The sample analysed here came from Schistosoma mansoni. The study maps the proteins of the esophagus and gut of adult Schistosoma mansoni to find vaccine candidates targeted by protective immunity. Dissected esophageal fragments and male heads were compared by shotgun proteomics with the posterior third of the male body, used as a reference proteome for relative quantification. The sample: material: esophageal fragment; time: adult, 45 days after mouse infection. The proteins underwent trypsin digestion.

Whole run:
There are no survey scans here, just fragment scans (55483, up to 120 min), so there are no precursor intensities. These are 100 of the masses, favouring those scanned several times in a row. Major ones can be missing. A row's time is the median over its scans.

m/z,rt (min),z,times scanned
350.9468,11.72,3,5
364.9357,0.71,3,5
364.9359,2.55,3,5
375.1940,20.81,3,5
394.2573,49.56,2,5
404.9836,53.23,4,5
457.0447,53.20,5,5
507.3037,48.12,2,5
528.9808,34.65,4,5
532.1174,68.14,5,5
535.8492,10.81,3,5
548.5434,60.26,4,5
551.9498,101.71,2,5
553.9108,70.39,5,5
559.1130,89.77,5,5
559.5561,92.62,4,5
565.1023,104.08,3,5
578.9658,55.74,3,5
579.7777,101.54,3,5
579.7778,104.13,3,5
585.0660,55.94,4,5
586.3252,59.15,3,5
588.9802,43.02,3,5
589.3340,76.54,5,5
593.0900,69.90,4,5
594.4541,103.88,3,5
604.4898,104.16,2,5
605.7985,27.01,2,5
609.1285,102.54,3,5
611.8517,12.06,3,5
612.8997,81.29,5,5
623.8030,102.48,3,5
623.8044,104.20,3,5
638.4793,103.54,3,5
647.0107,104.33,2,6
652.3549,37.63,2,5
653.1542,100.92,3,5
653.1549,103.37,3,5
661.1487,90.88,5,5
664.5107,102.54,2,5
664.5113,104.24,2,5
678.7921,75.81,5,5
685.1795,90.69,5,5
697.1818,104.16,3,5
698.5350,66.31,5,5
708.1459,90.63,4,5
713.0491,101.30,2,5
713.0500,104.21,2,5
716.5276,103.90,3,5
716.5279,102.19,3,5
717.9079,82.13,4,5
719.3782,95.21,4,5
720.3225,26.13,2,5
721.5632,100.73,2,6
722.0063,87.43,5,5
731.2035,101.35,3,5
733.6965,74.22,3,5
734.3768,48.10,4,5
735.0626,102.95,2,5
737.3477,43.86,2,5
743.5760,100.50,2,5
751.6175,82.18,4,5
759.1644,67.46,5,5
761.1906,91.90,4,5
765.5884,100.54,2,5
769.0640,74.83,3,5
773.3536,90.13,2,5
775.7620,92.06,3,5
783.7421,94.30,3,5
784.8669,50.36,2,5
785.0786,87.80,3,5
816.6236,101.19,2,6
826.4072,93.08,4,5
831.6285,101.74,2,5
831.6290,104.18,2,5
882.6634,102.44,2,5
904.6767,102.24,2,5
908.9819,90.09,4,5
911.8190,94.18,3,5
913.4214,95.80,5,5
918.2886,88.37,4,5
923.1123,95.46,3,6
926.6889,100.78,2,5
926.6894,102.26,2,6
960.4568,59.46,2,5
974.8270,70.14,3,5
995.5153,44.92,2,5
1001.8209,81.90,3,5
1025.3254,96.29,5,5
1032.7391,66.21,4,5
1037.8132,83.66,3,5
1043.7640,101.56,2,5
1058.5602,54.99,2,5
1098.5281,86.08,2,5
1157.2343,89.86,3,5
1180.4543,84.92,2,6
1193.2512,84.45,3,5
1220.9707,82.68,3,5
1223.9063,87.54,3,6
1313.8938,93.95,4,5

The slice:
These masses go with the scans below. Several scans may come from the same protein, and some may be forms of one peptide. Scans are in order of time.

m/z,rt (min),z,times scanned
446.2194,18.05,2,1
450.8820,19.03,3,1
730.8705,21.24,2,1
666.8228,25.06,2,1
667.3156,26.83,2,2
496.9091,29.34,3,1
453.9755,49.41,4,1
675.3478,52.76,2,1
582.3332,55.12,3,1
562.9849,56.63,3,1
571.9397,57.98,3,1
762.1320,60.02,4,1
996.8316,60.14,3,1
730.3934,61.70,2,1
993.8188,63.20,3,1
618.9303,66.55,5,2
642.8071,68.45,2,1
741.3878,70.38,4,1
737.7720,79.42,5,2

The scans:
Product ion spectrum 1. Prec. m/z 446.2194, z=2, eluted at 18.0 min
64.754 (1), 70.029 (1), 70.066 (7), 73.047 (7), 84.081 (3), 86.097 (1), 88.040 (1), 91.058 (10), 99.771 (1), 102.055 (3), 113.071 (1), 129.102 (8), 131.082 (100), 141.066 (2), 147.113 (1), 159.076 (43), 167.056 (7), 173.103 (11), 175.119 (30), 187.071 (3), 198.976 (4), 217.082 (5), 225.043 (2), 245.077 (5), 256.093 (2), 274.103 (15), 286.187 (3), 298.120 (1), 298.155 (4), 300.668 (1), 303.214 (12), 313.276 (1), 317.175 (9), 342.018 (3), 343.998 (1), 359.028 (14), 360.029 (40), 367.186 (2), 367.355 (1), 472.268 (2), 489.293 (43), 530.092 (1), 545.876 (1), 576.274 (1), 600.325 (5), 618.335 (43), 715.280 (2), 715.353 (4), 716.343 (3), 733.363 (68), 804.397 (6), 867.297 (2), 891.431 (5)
Identified fragments:
175.119: y1+
303.214: y2+
489.293: y3+
618.335: y4+
733.363: y5+
367.186: y5++
804.397: y6+
159.076: b2+
274.103: b3+
286.187: y2-NH3+
472.268: y3-NH3+
600.325: y4-H2O+
300.668: y4-H2O++
715.353: y5-H2O+
716.343: y5-NH3+
141.066: b2-H2O+
256.093: b3-H2O+
131.082: a2+
891.431: prec+
187.071: internal AD
217.082: internal DE-CO
245.077: internal DE
84.081: imm. K-NH3
88.040: imm. D
102.055: imm. E
Putative peptide: SADEWKR
Confidence: 0.99
Source protein: Triosephosphate isomerase (TPI, P48501)

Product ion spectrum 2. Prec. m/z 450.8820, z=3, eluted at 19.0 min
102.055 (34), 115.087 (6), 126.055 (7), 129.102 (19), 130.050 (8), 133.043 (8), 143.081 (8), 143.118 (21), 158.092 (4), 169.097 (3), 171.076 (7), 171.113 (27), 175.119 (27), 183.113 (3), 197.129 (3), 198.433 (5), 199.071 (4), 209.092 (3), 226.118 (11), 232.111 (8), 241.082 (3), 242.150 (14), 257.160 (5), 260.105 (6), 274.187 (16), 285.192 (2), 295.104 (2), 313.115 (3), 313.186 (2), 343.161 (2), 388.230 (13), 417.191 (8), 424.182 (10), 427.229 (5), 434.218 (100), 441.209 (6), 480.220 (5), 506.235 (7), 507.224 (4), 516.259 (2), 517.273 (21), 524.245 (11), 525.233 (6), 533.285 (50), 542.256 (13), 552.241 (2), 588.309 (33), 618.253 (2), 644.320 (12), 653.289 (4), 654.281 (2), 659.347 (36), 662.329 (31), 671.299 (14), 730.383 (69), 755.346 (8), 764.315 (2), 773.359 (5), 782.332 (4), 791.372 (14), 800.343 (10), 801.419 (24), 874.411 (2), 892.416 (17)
Identified fragments:
175.119: y1+
274.187: y2+
434.218: y3+
533.285: y4+
662.329: y5+
791.372: y6+
892.416: y7+
158.092: y1-NH3+
257.160: y2-NH3+
417.191: y3-NH3+
516.259: y4-NH3+
644.320: y5-H2O+
773.359: y6-H2O+
874.411: y7-H2O+
199.071: b2-H2O+
313.115: b3-H2O+
441.209: b4-H2O+
542.256: b5-H2O+
671.299: b6-H2O+
800.343: b7-H2O+
102.055: a1+
232.111: internal VC(cam)-CO
260.105: internal VC(cam)
133.043: imm. C(cam)
Putative peptide: ESNKTEEVC(cam)VR
Confidence: 0.99
Source protein: Triosephosphate isomerase (TPI, P48501)
Apparently also in the isolation window: VAAAAEAAAR (2+, m/z 450.75): b2+ 171.113, b3+ 242.150, b4+ 313.186, y4+ 388.230, y5+ 517.273, y6+ 588.309, y7+ 659.347, y8+ 730.383, y9+ 801.419

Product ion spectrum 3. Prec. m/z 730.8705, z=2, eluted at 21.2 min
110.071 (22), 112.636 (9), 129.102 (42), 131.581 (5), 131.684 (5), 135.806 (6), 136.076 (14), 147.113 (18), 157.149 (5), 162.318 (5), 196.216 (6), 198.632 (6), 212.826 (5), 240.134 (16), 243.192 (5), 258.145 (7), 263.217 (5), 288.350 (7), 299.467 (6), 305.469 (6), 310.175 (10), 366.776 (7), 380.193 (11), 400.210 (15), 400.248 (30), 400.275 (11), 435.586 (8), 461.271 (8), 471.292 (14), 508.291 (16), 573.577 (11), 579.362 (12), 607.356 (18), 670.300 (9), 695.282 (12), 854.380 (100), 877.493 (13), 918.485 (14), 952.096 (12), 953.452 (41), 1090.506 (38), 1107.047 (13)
Identified fragments:
147.113: y1+
310.175: y2+
854.380: y7+
953.452: y8+
1090.506: y9+
258.145: b2+
508.291: b4+
607.356: b5+
877.493: b8+
129.102: y1-H2O+
695.282: y5-NH3+
240.134: b2-H2O+
579.362: a5+
380.193: internal EIH
110.071: imm. H
136.076: imm. Y
Putative peptide: KEIHVAAQNC(cam)YK
Confidence: 0.99
Source protein: Triosephosphate isomerase (TPI, P48501)

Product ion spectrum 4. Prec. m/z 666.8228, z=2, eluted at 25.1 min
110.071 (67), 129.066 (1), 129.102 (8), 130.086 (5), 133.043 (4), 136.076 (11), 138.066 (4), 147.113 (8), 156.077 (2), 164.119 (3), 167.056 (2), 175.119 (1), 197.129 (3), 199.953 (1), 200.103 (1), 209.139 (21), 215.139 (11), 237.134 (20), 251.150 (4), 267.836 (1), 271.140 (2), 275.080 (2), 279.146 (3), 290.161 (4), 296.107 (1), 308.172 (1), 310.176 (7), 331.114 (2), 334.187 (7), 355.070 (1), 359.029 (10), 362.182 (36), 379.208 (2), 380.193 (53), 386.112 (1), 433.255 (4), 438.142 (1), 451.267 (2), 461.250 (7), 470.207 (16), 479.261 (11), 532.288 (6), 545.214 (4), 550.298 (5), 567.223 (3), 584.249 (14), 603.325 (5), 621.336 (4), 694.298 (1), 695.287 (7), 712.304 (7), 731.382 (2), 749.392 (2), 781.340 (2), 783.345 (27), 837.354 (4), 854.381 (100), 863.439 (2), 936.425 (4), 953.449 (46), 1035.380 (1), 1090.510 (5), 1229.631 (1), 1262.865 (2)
Against scan 3, this peptide measures about 128.10 Da lighter. Shared peaks include scan 3's y1+, y2+, y7+, y8+ and y9+. Shifted by that mass: scan 3's b4+ to 380.193 (b3+ here), b5+ to 479.261 (b4+ here), b8+ to 749.392 (b7+ here).
Identified fragments:
147.113: y1+
310.176: y2+
470.207: y3+
584.249: y4+
712.304: y5+
783.345: y6+
854.381: y7+
953.449: y8+
1090.510: y9+
380.193: b3+
479.261: b4+
550.298: b5+
621.336: b6+
749.392: b7+
863.439: b8+
129.102: y1-H2O+
130.086: y1-NH3+
567.223: y4-NH3+
695.287: y5-NH3+
837.354: y7-NH3+
936.425: y8-NH3+
362.182: b3-H2O+
461.250: b4-H2O+
532.288: b5-H2O+
603.325: b6-H2O+
731.382: b7-H2O+
215.139: a2+
451.267: a4+
200.103: internal AQ
209.139: internal HV-CO
237.134: internal HV
251.150: internal IH
271.140: internal AAQ
275.080: internal NC(cam)
308.172: internal HVA
379.208: internal HVAA
438.142: internal NC(cam)Y
110.071: imm. H
133.043: imm. C(cam)
136.076: imm. Y
Putative peptide: EIHVAAQNC(cam)YK
Confidence: 0.99
Source protein: Triosephosphate isomerase (TPI, P48501)

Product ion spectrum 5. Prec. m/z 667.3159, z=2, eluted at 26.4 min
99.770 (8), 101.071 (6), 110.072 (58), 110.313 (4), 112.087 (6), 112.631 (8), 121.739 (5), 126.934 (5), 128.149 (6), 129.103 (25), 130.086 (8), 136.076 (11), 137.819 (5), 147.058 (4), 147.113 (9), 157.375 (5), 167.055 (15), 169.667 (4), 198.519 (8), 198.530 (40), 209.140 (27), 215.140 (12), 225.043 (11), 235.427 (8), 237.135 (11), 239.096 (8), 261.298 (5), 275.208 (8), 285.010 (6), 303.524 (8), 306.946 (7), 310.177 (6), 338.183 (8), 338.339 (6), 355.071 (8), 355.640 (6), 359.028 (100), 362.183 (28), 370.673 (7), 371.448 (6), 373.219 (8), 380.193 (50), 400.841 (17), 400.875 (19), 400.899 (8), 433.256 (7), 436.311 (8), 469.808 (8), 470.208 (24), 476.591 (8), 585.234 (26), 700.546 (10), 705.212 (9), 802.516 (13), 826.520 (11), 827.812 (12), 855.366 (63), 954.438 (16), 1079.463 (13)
Compared with scan 4, the neutral mass is about 0.99 Da heavier. Shared peaks include that scan's b3+, y1+, y2+ and y3+. Shifted by that mass: that scan's y4+ to 585.234, y7+ to 855.366, y8+ to 954.438.
Identified fragments:
147.113: y1+
310.177: y2+
470.208: y3+
585.234: y4+
855.366: y7+
954.438: y8+
380.193: b3+
129.103: y1-H2O+
130.086: y1-NH3+
362.183: b3-H2O+
215.140: a2+
101.071: imm. Q
110.072: imm. H
136.076: imm. Y
Putative peptide: EIHVAAQN(deam)C(cam)YK
Confidence: 0.98
Source protein: Triosephosphate isomerase (TPI, P48501)

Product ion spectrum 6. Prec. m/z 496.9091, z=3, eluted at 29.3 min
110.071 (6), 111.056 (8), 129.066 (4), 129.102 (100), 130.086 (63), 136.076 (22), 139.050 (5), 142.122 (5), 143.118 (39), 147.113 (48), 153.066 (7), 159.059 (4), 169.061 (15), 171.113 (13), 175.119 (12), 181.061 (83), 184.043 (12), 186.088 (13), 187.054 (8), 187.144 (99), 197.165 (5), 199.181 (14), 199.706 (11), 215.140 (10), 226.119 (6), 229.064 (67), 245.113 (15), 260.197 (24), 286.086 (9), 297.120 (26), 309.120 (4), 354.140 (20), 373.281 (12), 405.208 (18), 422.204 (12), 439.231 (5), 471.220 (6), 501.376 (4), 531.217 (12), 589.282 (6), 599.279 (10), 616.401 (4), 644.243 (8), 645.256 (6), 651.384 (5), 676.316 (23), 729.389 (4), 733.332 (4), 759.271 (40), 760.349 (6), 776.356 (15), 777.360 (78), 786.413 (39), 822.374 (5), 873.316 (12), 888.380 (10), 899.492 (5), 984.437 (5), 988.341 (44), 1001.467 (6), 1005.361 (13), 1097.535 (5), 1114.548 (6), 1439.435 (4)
Identified fragments:
147.113: y1+
260.197: y2+
373.281: y3+
187.144: y3++
501.376: y4+
616.401: y5+
229.064: b2+
286.086: b3+
644.243: b6+
759.271: b7+
873.316: b8+
988.341: b9+
129.102: y1-H2O+
130.086: y1-NH3+
Putative peptide: MN(-nh3)GSRDDNDKLLK
Confidence: 0.70
Source protein: Triosephosphate isomerase (TPI, P48501), if the peptide is right

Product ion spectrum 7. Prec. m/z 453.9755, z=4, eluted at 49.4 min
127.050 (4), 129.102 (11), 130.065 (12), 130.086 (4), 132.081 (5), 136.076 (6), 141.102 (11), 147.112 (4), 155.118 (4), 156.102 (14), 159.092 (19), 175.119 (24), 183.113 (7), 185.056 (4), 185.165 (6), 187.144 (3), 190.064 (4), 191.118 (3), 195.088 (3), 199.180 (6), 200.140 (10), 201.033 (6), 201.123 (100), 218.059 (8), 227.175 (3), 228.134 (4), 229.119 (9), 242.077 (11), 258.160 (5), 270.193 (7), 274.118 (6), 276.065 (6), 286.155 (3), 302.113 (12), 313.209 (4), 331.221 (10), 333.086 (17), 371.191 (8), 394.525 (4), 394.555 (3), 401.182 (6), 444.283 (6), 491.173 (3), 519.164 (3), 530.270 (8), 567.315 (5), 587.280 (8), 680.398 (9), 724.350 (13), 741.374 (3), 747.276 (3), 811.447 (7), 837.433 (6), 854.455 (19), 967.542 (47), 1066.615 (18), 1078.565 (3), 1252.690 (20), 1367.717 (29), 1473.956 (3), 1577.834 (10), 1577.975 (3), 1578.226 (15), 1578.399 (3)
Identified fragments:
175.119: y1+
331.221: y2+
741.374: y6+
371.191: y6++
854.455: y7+
967.542: y8+
1066.615: y9+
1252.690: y10+
1367.717: y11+
229.119: b2+
747.276: b6+
313.209: y2-H2O+
530.270: y4-NH3+
724.350: y6-NH3+
837.433: y7-NH3+
201.123: a2+
190.064: internal GC(cam)-CO
195.088: internal GH
199.180: internal IL-CO
218.059: internal GC(cam)
227.175: internal IL
258.160: internal WV-CO
274.118: internal DW-CO
276.065: internal C(cam)D
286.155: internal WV
302.113: internal DW
333.086: internal GC(cam)D
401.182: internal DWV
519.164: internal GC(cam)DW
159.092: imm. W
Putative peptide: DIGC(cam)DWVILGHSERR
Confidence: 0.99
Source protein: Triosephosphate isomerase (TPI, P48501)

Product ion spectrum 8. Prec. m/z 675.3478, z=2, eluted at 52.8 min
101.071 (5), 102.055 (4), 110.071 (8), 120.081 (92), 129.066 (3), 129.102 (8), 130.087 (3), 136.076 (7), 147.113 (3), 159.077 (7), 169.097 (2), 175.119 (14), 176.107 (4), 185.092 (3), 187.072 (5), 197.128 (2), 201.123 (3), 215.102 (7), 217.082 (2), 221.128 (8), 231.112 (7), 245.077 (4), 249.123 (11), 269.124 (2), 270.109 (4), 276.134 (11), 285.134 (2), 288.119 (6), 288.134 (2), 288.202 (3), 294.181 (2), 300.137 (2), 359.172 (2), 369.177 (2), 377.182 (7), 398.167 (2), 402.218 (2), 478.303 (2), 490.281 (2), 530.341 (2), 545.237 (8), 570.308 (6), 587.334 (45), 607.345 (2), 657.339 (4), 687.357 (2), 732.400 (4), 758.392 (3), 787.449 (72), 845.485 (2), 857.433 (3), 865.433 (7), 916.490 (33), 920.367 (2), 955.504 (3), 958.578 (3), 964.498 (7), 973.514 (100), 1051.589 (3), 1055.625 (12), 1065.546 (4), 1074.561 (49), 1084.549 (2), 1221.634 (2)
Identified fragments:
175.119: y1+
288.202: y2+
490.281: y4+
587.334: y5+
787.449: y7+
916.490: y8+
973.514: y9+
1074.561: y10+
1221.634: y11+
129.066: b2+
276.134: b3+
377.182: b4+
402.218: y3-NH3+
570.308: y5-NH3+
657.339: y6-NH3+
955.504: y9-H2O+
359.172: b4-H2O+
545.237: b6-H2O+
101.071: a2+
159.077: internal TG
169.097: internal PA
185.092: internal SP
187.072: internal GE
201.123: internal IS
221.128: internal FT-CO
231.112: internal FT-H2O
249.123: internal FT
270.109: internal TGE-H2O
288.119: internal TGE
300.137: internal PAM
102.055: imm. E
120.081: imm. F
Putative peptide: GAFTGEISPAMIR
Confidence: 0.99
Source protein: Triosephosphate isomerase (TPI, P48501)
Apparently also in the isolation window: VDATVEEELAFK (2+, m/z 675.84): y1+ 147.113, b2+ 215.102, y2+ 294.181, y4+ 478.303, y5+ 607.345, y7+ 865.433, y8+ 964.498, y9+ 1065.546

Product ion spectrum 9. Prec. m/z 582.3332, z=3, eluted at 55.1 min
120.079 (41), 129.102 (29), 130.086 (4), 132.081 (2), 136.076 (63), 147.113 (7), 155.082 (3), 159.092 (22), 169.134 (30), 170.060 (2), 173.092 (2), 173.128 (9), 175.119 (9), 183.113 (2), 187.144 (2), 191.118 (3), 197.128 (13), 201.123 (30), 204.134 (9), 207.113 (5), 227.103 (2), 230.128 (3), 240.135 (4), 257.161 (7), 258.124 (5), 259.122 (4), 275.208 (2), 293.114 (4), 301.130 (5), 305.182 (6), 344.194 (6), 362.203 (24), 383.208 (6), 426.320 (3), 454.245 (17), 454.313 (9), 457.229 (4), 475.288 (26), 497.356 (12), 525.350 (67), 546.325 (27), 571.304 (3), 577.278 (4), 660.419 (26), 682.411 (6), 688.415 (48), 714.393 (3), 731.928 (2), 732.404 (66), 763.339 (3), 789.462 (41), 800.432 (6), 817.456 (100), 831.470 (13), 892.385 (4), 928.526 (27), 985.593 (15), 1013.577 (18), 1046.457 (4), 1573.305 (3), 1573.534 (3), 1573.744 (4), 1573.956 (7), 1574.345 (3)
Identified fragments:
147.113: y1+
204.134: y2+
305.182: y3+
362.203: y4+
475.288: y5+
546.325: y6+
732.404: y7+
831.470: y8+
928.526: y9+
454.313: b4+
525.350: b5+
688.415: b6+
817.456: b7+
1013.577: b9+
129.102: y1-H2O+
130.086: y1-NH3+
344.194: y4-H2O+
173.092: y4-NH3++
714.393: y7-H2O+
120.079: b2-NH3++
800.432: b7-NH3+
426.320: a4+
497.356: a5+
660.419: a6+
789.462: a7+
169.134: internal PV-CO
197.128: internal PV
227.103: internal EP
230.128: internal WA-CO
258.124: internal WA
293.114: internal YE
383.208: internal PVW
454.245: internal PVWA
136.076: imm. Y
159.092: imm. W
Putative peptide: RVVVAYEPVWAIGTGK
Confidence: 0.90
Source protein: Triosephosphate isomerase (TPI, P48501)

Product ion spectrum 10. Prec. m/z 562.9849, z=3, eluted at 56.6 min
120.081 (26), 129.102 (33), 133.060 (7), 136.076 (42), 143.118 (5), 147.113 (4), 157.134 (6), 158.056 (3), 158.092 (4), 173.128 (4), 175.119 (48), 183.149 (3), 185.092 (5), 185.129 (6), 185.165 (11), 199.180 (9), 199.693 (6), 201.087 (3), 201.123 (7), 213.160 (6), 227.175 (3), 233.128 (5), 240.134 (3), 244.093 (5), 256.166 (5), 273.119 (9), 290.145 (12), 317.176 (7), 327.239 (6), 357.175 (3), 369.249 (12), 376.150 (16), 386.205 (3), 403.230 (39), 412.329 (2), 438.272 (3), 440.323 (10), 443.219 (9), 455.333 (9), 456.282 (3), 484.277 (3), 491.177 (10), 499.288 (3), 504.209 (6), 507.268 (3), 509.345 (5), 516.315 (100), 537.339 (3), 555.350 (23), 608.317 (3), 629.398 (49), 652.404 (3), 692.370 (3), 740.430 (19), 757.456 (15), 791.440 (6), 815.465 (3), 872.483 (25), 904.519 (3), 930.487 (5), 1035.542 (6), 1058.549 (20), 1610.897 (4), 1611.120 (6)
Identified fragments:
175.119: y1+
290.145: y2+
403.230: y3+
516.315: y4+
629.398: y5+
757.456: y6+
872.483: y7+
1035.542: y8+
327.239: b3+
440.323: b4+
555.350: b5+
652.404: b6+
815.465: b7+
930.487: b8+
1058.549: b9+
158.092: y1-NH3+
273.119: y2-NH3+
386.205: y3-NH3+
499.288: y4-NH3+
740.430: y6-NH3+
537.339: b5-H2O+
412.329: a4+
185.165: internal VI-CO
199.180: internal IL-CO
213.160: internal VI
227.175: internal IL
244.093: internal DQ
357.175: internal DQI
376.150: internal DPY
456.282: internal KVID
491.177: internal DPYD
504.209: internal PYDQ
136.076: imm. Y
Putative peptide: VKVIDPYDQILLDR
Confidence: 0.95
Source protein: Putative transmembrane transport protein (G4V9Y3)

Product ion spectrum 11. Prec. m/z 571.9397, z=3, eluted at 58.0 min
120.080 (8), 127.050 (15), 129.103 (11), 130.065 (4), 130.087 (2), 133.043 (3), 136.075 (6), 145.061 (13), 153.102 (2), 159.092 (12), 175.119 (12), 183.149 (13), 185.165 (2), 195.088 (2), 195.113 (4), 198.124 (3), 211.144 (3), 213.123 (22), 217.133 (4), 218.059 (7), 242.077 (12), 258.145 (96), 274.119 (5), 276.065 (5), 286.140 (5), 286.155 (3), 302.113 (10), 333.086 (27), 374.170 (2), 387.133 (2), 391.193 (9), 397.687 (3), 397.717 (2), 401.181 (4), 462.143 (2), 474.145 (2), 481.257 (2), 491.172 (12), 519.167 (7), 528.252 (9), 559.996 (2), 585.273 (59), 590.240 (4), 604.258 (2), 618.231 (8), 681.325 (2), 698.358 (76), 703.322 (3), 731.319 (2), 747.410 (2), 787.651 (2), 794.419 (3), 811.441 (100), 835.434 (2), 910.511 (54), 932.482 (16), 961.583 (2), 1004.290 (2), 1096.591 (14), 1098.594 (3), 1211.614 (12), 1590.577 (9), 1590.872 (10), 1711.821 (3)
Identified fragments:
175.119: y1+
391.193: y3+
528.252: y4+
585.273: y5+
698.358: y6+
811.441: y7+
910.511: y8+
1096.591: y9+
1211.614: y10+
286.140: b2+
374.170: y3-NH3+
681.325: y6-NH3+
794.419: y7-NH3+
145.061: a1+
258.145: a2+
195.088: internal GH
218.059: internal GC(cam)
274.119: internal DW-CO
276.065: internal C(cam)D
286.155: internal WV
302.113: internal DW
333.086: internal GC(cam)D
401.181: internal DWV
462.143: internal C(cam)DW
519.167: internal GC(cam)DW
133.043: imm. C(cam)
159.092: imm. W
Putative peptide: (cam)-DIGC(cam)DWVILGHSER
Confidence: 0.70
Source protein: Triosephosphate isomerase (TPI, P48501), if the peptide is right

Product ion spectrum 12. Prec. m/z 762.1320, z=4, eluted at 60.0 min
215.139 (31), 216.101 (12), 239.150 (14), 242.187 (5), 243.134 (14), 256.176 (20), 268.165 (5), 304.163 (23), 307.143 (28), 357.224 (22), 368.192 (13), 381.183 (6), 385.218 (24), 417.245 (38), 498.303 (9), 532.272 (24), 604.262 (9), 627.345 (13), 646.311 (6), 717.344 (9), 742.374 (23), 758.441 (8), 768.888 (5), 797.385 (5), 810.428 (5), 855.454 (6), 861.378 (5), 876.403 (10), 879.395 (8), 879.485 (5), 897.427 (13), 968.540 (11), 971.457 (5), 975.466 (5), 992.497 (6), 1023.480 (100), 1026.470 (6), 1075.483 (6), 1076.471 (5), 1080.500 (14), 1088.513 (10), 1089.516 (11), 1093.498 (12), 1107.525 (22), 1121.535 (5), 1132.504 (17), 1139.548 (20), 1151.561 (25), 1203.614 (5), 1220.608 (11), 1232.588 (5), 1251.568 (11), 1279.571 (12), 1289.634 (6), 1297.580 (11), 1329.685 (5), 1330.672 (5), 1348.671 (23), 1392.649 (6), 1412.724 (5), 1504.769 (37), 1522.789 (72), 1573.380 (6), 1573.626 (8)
Identified fragments:
307.143: y2+
797.385: y6+
1023.480: y8+
768.888: y14++
243.134: b2+
879.395: b7+
1093.498: b9+
1297.580: b11+
861.378: b7-H2O+
1075.483: b9-H2O+
1076.471: b9-NH3+
1132.504: b10-H2O+
1279.571: b11-H2O+
1392.649: b12-H2O+
215.139: a2+
604.262: internal PEFTE
717.344: internal PEFTEI
Putative peptide: ELAQQH(cam)DVDGFLVGGASLKPEFTEIC(cam)K
Confidence: 0.35
Source protein: Triosephosphate isomerase (TPI, P48501), if the peptide is right

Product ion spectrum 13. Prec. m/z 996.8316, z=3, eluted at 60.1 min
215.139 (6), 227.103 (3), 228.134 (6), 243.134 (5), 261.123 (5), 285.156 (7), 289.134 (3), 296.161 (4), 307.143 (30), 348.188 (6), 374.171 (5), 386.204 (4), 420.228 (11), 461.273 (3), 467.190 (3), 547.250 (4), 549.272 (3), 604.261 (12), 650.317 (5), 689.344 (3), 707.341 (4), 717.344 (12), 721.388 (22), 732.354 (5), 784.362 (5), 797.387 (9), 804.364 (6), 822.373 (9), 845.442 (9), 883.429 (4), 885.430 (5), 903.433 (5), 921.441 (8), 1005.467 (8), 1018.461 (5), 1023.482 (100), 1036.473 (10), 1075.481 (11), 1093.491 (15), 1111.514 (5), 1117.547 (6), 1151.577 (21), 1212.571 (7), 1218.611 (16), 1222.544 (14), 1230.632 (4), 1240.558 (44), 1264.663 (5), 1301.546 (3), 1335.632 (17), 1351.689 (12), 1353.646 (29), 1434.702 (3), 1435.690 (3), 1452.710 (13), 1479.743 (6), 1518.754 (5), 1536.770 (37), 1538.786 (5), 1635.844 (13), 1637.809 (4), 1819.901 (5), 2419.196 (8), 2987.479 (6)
Identified fragments:
307.143: y2+
420.228: y3+
549.272: y4+
650.317: y5+
797.387: y6+
1023.482: y8+
1151.577: y9+
1264.663: y10+
1351.689: y11+
1479.743: y13+
1536.770: y14+
1635.844: y15+
2419.196: y22+
243.134: b2+
707.341: b6+
822.373: b7+
921.441: b8+
1036.473: b9+
1093.491: b10+
547.250: b10++
1240.558: b11+
1353.646: b12+
1452.710: b13+
289.134: y2-H2O+
1005.467: y8-H2O+
1518.754: y14-H2O+
296.161: b3-H2O+
689.344: b6-H2O+
804.364: b7-H2O+
903.433: b8-H2O+
1018.461: b9-H2O+
1075.481: b10-H2O+
1222.544: b11-H2O+
1335.632: b12-H2O+
1434.702: b13-H2O+
1435.690: b13-NH3+
1819.901: b18-H2O+
215.139: a2+
1212.571: a11+
227.103: internal PE
374.171: internal PEF
467.190: internal HDVD
604.261: internal PEFTE
717.344: internal PEFTEI
Putative peptide: ELAQQHDVDGFLVGGASLKPEFTEIC(cam)K
Confidence: 0.99
Source protein: Triosephosphate isomerase (TPI, P48501)
Apparently also in the isolation window: VQGISDDGLFTTTEGSDTELTC(cam)HAIDPNTGQPYISNK (4+, m/z 996.22): b2+ 228.134, b3+ 285.156, y3+ 348.188, y4+ 461.273, y6+ 721.388, b9+ 885.430, y11+ 1218.611

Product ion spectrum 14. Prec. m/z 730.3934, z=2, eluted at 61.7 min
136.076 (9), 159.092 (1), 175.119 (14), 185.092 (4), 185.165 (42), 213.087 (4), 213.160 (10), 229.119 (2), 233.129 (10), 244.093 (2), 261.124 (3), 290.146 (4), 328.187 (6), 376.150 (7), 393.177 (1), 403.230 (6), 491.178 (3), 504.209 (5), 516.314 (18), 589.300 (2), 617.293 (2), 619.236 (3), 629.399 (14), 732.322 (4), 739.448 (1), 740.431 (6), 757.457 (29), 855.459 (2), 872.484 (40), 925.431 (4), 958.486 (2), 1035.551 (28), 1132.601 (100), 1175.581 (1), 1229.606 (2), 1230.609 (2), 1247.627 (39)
Against scan 10, this peptide measures about 227.16 Da lighter. The peaks in common include scan 10's y1+, y2+, y3+, y4+, y5+, y6+, y7+ and y8+. Moved by the same mass: scan 10's b4+ to 213.160 (b2+ here), b5+ to 328.187 (b3+ here).
Identified fragments:
175.119: y1+
290.146: y2+
403.230: y3+
516.314: y4+
629.399: y5+
757.457: y6+
872.484: y7+
1035.551: y8+
1132.601: y9+
1247.627: y10+
213.160: b2+
328.187: b3+
739.448: y6-H2O+
740.431: y6-NH3+
855.459: y7-NH3+
1229.606: y10-H2O+
1230.609: y10-NH3+
185.165: a2+
185.092: internal DP-CO
213.087: internal DP
229.119: internal ID
233.129: internal PY-CO
244.093: internal DQ
261.124: internal PY
376.150: internal DPY
491.178: internal DPYD
504.209: internal PYDQ
617.293: internal PYDQI
136.076: imm. Y
Putative peptide: VIDPYDQILLDR
Confidence: 0.99
Source protein: Putative transmembrane transport protein (G4V9Y3)

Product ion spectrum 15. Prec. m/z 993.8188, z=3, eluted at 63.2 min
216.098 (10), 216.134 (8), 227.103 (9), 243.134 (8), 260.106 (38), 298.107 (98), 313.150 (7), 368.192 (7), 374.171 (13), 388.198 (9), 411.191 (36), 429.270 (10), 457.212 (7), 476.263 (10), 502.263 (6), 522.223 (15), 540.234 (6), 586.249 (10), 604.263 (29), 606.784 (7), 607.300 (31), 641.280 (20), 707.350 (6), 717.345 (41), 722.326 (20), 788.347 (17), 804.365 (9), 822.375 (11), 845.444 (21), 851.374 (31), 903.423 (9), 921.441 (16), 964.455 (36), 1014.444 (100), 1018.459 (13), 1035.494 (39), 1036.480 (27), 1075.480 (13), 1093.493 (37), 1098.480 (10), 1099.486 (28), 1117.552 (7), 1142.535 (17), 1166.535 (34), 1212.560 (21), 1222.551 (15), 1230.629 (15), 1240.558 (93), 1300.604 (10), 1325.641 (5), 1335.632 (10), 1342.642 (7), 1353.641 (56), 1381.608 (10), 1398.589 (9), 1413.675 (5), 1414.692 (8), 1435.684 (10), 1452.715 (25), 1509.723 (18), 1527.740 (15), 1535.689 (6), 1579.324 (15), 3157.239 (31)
Against scan 13, this peptide measures about 9.04 Da lighter. Shared peaks include scan 13's b6+, b7+, b8+, b9+, b10+, b11+, b12+ and b13+. Shifted by that mass: that scan's y2+ to 298.107, y3+ to 411.191, y4+ to 540.234, y5+ to 641.280, y6+ to 788.347.
Identified fragments:
298.107: y2+
411.191: y3+
540.234: y4+
641.280: y5+
788.347: y6+
1014.444: y8+
1142.535: y9+
1342.642: y11+
1413.675: y12+
1527.740: y14+
243.134: b2+
707.350: b6+
822.375: b7+
921.441: b8+
1036.480: b9+
1093.493: b10+
1240.558: b11+
1353.641: b12+
1452.715: b13+
1509.723: b14+
522.223: y4-H2O+
1325.641: y11-NH3+
804.365: b7-H2O+
903.423: b8-H2O+
1018.459: b9-H2O+
1075.480: b10-H2O+
1222.551: b11-H2O+
1335.632: b12-H2O+
1435.684: b13-NH3+
1212.560: a11+
216.098: internal GAS
227.103: internal PE
374.171: internal PEF
502.263: internal KPEF
604.263: internal PEFTE
717.345: internal PEFTEI
Putative peptide: ELAQQHDVDGFLVGGASLKPEFTEIC(triox)K
Confidence: 0.90
Source protein: Triosephosphate isomerase (TPI, P48501)

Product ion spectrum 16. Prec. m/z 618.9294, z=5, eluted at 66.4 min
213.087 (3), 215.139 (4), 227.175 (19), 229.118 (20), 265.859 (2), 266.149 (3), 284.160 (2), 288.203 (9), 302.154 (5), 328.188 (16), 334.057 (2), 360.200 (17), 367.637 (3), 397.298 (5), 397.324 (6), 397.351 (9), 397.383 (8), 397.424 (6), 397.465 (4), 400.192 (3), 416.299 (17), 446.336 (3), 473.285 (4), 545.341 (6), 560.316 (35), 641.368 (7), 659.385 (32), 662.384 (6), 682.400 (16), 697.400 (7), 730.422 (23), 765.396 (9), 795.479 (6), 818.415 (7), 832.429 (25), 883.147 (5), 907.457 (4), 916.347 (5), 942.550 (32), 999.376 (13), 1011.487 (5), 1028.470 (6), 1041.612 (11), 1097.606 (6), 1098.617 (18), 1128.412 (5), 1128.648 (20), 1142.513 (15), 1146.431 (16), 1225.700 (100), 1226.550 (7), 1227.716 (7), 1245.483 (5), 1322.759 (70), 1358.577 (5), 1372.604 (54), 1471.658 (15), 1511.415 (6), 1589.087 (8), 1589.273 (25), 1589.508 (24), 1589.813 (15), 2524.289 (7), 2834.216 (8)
Identified fragments:
416.299: y3+
545.341: y4+
682.400: y5+
795.479: y6+
942.550: y7+
1041.612: y8+
1128.648: y9+
1225.700: y10+
1322.759: y11+
697.400: y12++
227.175: b2+
1028.470: b9+
1142.513: b10+
1372.604: b12+
1471.658: b13+
1226.550: b11-NH3+
229.118: internal EV
266.149: internal APP
284.160: internal PSV
641.368: internal PPSVFL
Putative peptide: LLSEAHFDDNTEVLIAPPSVFLHEIRK
Confidence: 0.99
Source protein: Triosephosphate isomerase (TPI, P48501)

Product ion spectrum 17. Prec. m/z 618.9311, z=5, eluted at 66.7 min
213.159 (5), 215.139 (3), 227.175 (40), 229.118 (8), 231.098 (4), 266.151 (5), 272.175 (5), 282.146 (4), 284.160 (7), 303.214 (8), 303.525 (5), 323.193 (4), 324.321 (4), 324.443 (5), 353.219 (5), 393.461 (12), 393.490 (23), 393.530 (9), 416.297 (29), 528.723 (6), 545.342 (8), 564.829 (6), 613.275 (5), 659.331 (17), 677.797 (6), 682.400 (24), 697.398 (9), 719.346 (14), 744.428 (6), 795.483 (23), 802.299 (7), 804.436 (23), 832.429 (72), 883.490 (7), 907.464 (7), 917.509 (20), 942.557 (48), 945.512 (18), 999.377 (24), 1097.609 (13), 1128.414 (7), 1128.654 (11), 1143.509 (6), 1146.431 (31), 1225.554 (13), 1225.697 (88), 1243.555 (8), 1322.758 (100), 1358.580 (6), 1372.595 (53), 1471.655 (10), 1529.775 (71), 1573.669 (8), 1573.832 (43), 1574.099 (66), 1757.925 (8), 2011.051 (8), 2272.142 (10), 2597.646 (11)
The same precursor as scan 16 and at about the same time. The peaks in common include that scan's y4+, y5+, y6+, y7+, y9+, y10+, y11+ and y12++.
Identified fragments:
303.214: y2+
416.297: y3+
545.342: y4+
682.400: y5+
795.483: y6+
942.557: y7+
1128.654: y9+
564.829: y9++
1225.697: y10+
1322.758: y11+
697.398: y12++
227.175: b2+
1243.555: b11+
1372.595: b12+
1471.655: b13+
1225.554: b11-H2O+
613.275: b11-H2O++
677.797: b12-H2O++
213.159: internal VL
229.118: internal EV
231.098: internal TE
266.151: internal APP
282.146: internal PPS
284.160: internal PSV
Putative peptide: LLSEAHFDDNTEVLIAPPSVFLHEIRK
Confidence: 0.99
Source protein: Triosephosphate isomerase (TPI, P48501)

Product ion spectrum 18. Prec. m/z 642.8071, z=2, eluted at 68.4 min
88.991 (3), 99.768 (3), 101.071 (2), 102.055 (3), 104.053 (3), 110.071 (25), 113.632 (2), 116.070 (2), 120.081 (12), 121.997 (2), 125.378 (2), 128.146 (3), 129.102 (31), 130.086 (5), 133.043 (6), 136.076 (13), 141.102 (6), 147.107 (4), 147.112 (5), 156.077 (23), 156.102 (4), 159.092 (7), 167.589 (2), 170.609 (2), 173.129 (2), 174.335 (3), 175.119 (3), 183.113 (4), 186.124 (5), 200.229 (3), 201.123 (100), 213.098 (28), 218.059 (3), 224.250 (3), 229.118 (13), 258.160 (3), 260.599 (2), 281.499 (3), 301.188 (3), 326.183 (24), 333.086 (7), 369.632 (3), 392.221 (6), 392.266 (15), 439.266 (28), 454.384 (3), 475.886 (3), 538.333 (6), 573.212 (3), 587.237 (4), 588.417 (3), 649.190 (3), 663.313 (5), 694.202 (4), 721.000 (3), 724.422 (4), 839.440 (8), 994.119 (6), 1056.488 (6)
Compared with scan 7, the neutral mass is about 528.27 Da lighter. Shared peaks include that scan's b2+. Shifted by that mass: scan 7's y6+ to 213.098 (y2+ here), y7+ to 326.183 (y3+ here), y8+ to 439.266 (y4+ here), y9+ to 538.333 (y5+ here), y10+ to 724.422 (y6+ here).
Identified fragments:
156.077: y1+
213.098: y2+
326.183: y3+
439.266: y4+
538.333: y5+
724.422: y6+
839.440: y7+
1056.488: y9+
229.118: b2+
201.123: a2+
218.059: internal GC(cam)
333.086: internal GC(cam)D
110.071: imm. H
133.043: imm. C(cam)
159.092: imm. W
Putative peptide: DIGC(cam)DWVILGH
Confidence: 0.99
Source protein: Triosephosphate isomerase (TPI, P48501)

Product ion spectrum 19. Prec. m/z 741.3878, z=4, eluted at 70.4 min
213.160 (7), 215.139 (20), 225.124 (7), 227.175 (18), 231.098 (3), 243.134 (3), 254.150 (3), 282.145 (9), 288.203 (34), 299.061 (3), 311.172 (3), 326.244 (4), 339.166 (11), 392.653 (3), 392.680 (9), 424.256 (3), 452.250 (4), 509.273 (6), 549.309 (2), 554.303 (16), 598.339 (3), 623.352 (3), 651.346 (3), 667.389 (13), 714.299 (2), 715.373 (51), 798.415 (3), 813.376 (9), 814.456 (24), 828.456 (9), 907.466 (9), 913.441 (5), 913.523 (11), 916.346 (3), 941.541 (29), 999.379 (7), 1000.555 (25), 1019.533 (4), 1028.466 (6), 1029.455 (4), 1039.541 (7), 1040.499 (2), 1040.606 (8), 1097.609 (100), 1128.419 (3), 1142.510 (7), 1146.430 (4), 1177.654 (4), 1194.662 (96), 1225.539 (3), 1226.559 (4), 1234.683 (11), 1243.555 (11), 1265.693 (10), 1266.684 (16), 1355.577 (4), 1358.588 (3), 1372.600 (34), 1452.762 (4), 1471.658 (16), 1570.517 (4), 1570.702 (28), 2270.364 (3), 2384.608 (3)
Relative to scan 16, this peptide measures about 128.09 Da lighter. The peaks in common include scan 16's b2+, b9+, b10+, b12+ and b13+. Moved by the same mass: scan 16's y3+ to 288.203 (y2+ here), y5+ to 554.303 (y4+ here), y6+ to 667.389 (y5+ here), y7+ to 814.456 (y6+ here), y8+ to 913.523 (y7+ here).
Identified fragments:
288.203: y2+
554.303: y4+
667.389: y5+
814.456: y6+
913.523: y7+
1000.555: y8+
1097.609: y9+
549.309: y9++
1194.662: y10+
1265.693: y11+
227.175: b2+
651.346: b6+
798.415: b7+
913.441: b8+
1028.466: b9+
1142.510: b10+
1243.555: b11+
1372.600: b12+
1471.658: b13+
1225.539: b11-H2O+
1355.577: b12-NH3+
623.352: a6+
213.160: internal VL
215.139: internal EI-CO
225.124: internal EI-H2O
231.098: internal TE
243.134: internal EI
282.145: internal PPS
326.244: internal VLI
Putative peptide: LLSEAHFDDNTEVLIAPPSVFLHEIR
Confidence: 0.99
Source protein: Triosephosphate isomerase (TPI, P48501)

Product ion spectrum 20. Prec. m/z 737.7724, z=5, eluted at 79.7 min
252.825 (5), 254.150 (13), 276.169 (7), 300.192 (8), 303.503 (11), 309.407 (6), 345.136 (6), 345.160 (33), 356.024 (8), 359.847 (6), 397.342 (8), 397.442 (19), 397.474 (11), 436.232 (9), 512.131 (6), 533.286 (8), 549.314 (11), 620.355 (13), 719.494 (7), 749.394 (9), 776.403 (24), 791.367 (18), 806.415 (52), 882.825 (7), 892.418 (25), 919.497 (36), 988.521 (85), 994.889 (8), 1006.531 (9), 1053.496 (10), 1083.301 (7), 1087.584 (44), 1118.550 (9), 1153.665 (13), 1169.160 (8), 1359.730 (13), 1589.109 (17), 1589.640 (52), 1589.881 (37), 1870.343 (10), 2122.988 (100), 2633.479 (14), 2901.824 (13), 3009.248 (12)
Against scan 2, the neutral mass is about 2334.20 Da heavier. Recurring here: scan 2's y4+, y6+ and y7+.
Identified fragments:
533.286: y4+
791.367: y6+
892.418: y7+
2122.988: y18+
1118.550: y19++
436.232: b4+
549.314: b5+
620.355: b6+
749.394: b7+
806.415: b8+
919.497: b9+
1006.531: b10+
1053.496: y18-NH3++
988.521: b10-H2O+
1087.584: b11-H2O+
300.192: internal LSV
345.160: internal IAC(cam)
Putative peptide: VQHALAEGLSVIAC(cam)IGETLSERESNKTEEVC(cam)VR
Confidence: 0.90
Source protein: Triosephosphate isomerase (TPI, P48501)

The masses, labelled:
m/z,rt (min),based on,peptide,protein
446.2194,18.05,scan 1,SADEWKR,TPI
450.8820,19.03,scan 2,ESNKTEEVC(cam)VR,TPI
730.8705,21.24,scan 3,KEIHVAAQNC(cam)YK,TPI
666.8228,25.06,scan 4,EIHVAAQNC(cam)YK,TPI
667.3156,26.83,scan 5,EIHVAAQN(deam)C(cam)YK,TPI
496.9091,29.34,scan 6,MN(-nh3)GSRDDNDKLLK (uncertain),"TPI, if the peptide is right"
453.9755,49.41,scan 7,DIGC(cam)DWVILGHSERR,TPI
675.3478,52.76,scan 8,GAFTGEISPAMIR,TPI
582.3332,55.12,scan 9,RVVVAYEPVWAIGTGK,TPI
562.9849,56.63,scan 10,VKVIDPYDQILLDR,Putative transmembrane transport protein (G4V9Y3)
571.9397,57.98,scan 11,(cam)-DIGC(cam)DWVILGHSER (uncertain),"TPI, if the peptide is right"
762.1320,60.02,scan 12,ELAQQH(cam)DVDGFLVGGASLKPEFTEIC(cam)K (only a guess),"TPI, if the peptide is right"
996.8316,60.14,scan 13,ELAQQHDVDGFLVGGASLKPEFTEIC(cam)K,TPI
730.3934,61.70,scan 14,VIDPYDQILLDR,Putative transmembrane transport protein (G4V9Y3)
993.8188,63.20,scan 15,ELAQQHDVDGFLVGGASLKPEFTEIC(triox)K,TPI
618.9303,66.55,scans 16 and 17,LLSEAHFDDNTEVLIAPPSVFLHEIRK,TPI
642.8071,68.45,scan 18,DIGC(cam)DWVILGH,TPI
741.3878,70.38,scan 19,LLSEAHFDDNTEVLIAPPSVFLHEIR,TPI
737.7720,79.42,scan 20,VQHALAEGLSVIAC(cam)IGETLSERESNKTEEVC(cam)VR,TPI

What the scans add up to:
- Scans 1, 2, 3, 4, 5, 7, 8, 9, 13, 15, 16, 17, 18, 19 and 20: 12 peptides of Triosephosphate isomerase (TPI, P48501). These scans cover residues 28-54, 58-69, 73-100, 114-146, 157-178 and 223-249 of its 253 residues. Scans 6, 11 and 12 may belong here too.
- Scans 10 and 14: 2 peptides of Putative transmembrane transport protein (G4V9Y3). These scans cover residues 65-78 of its 211 residues.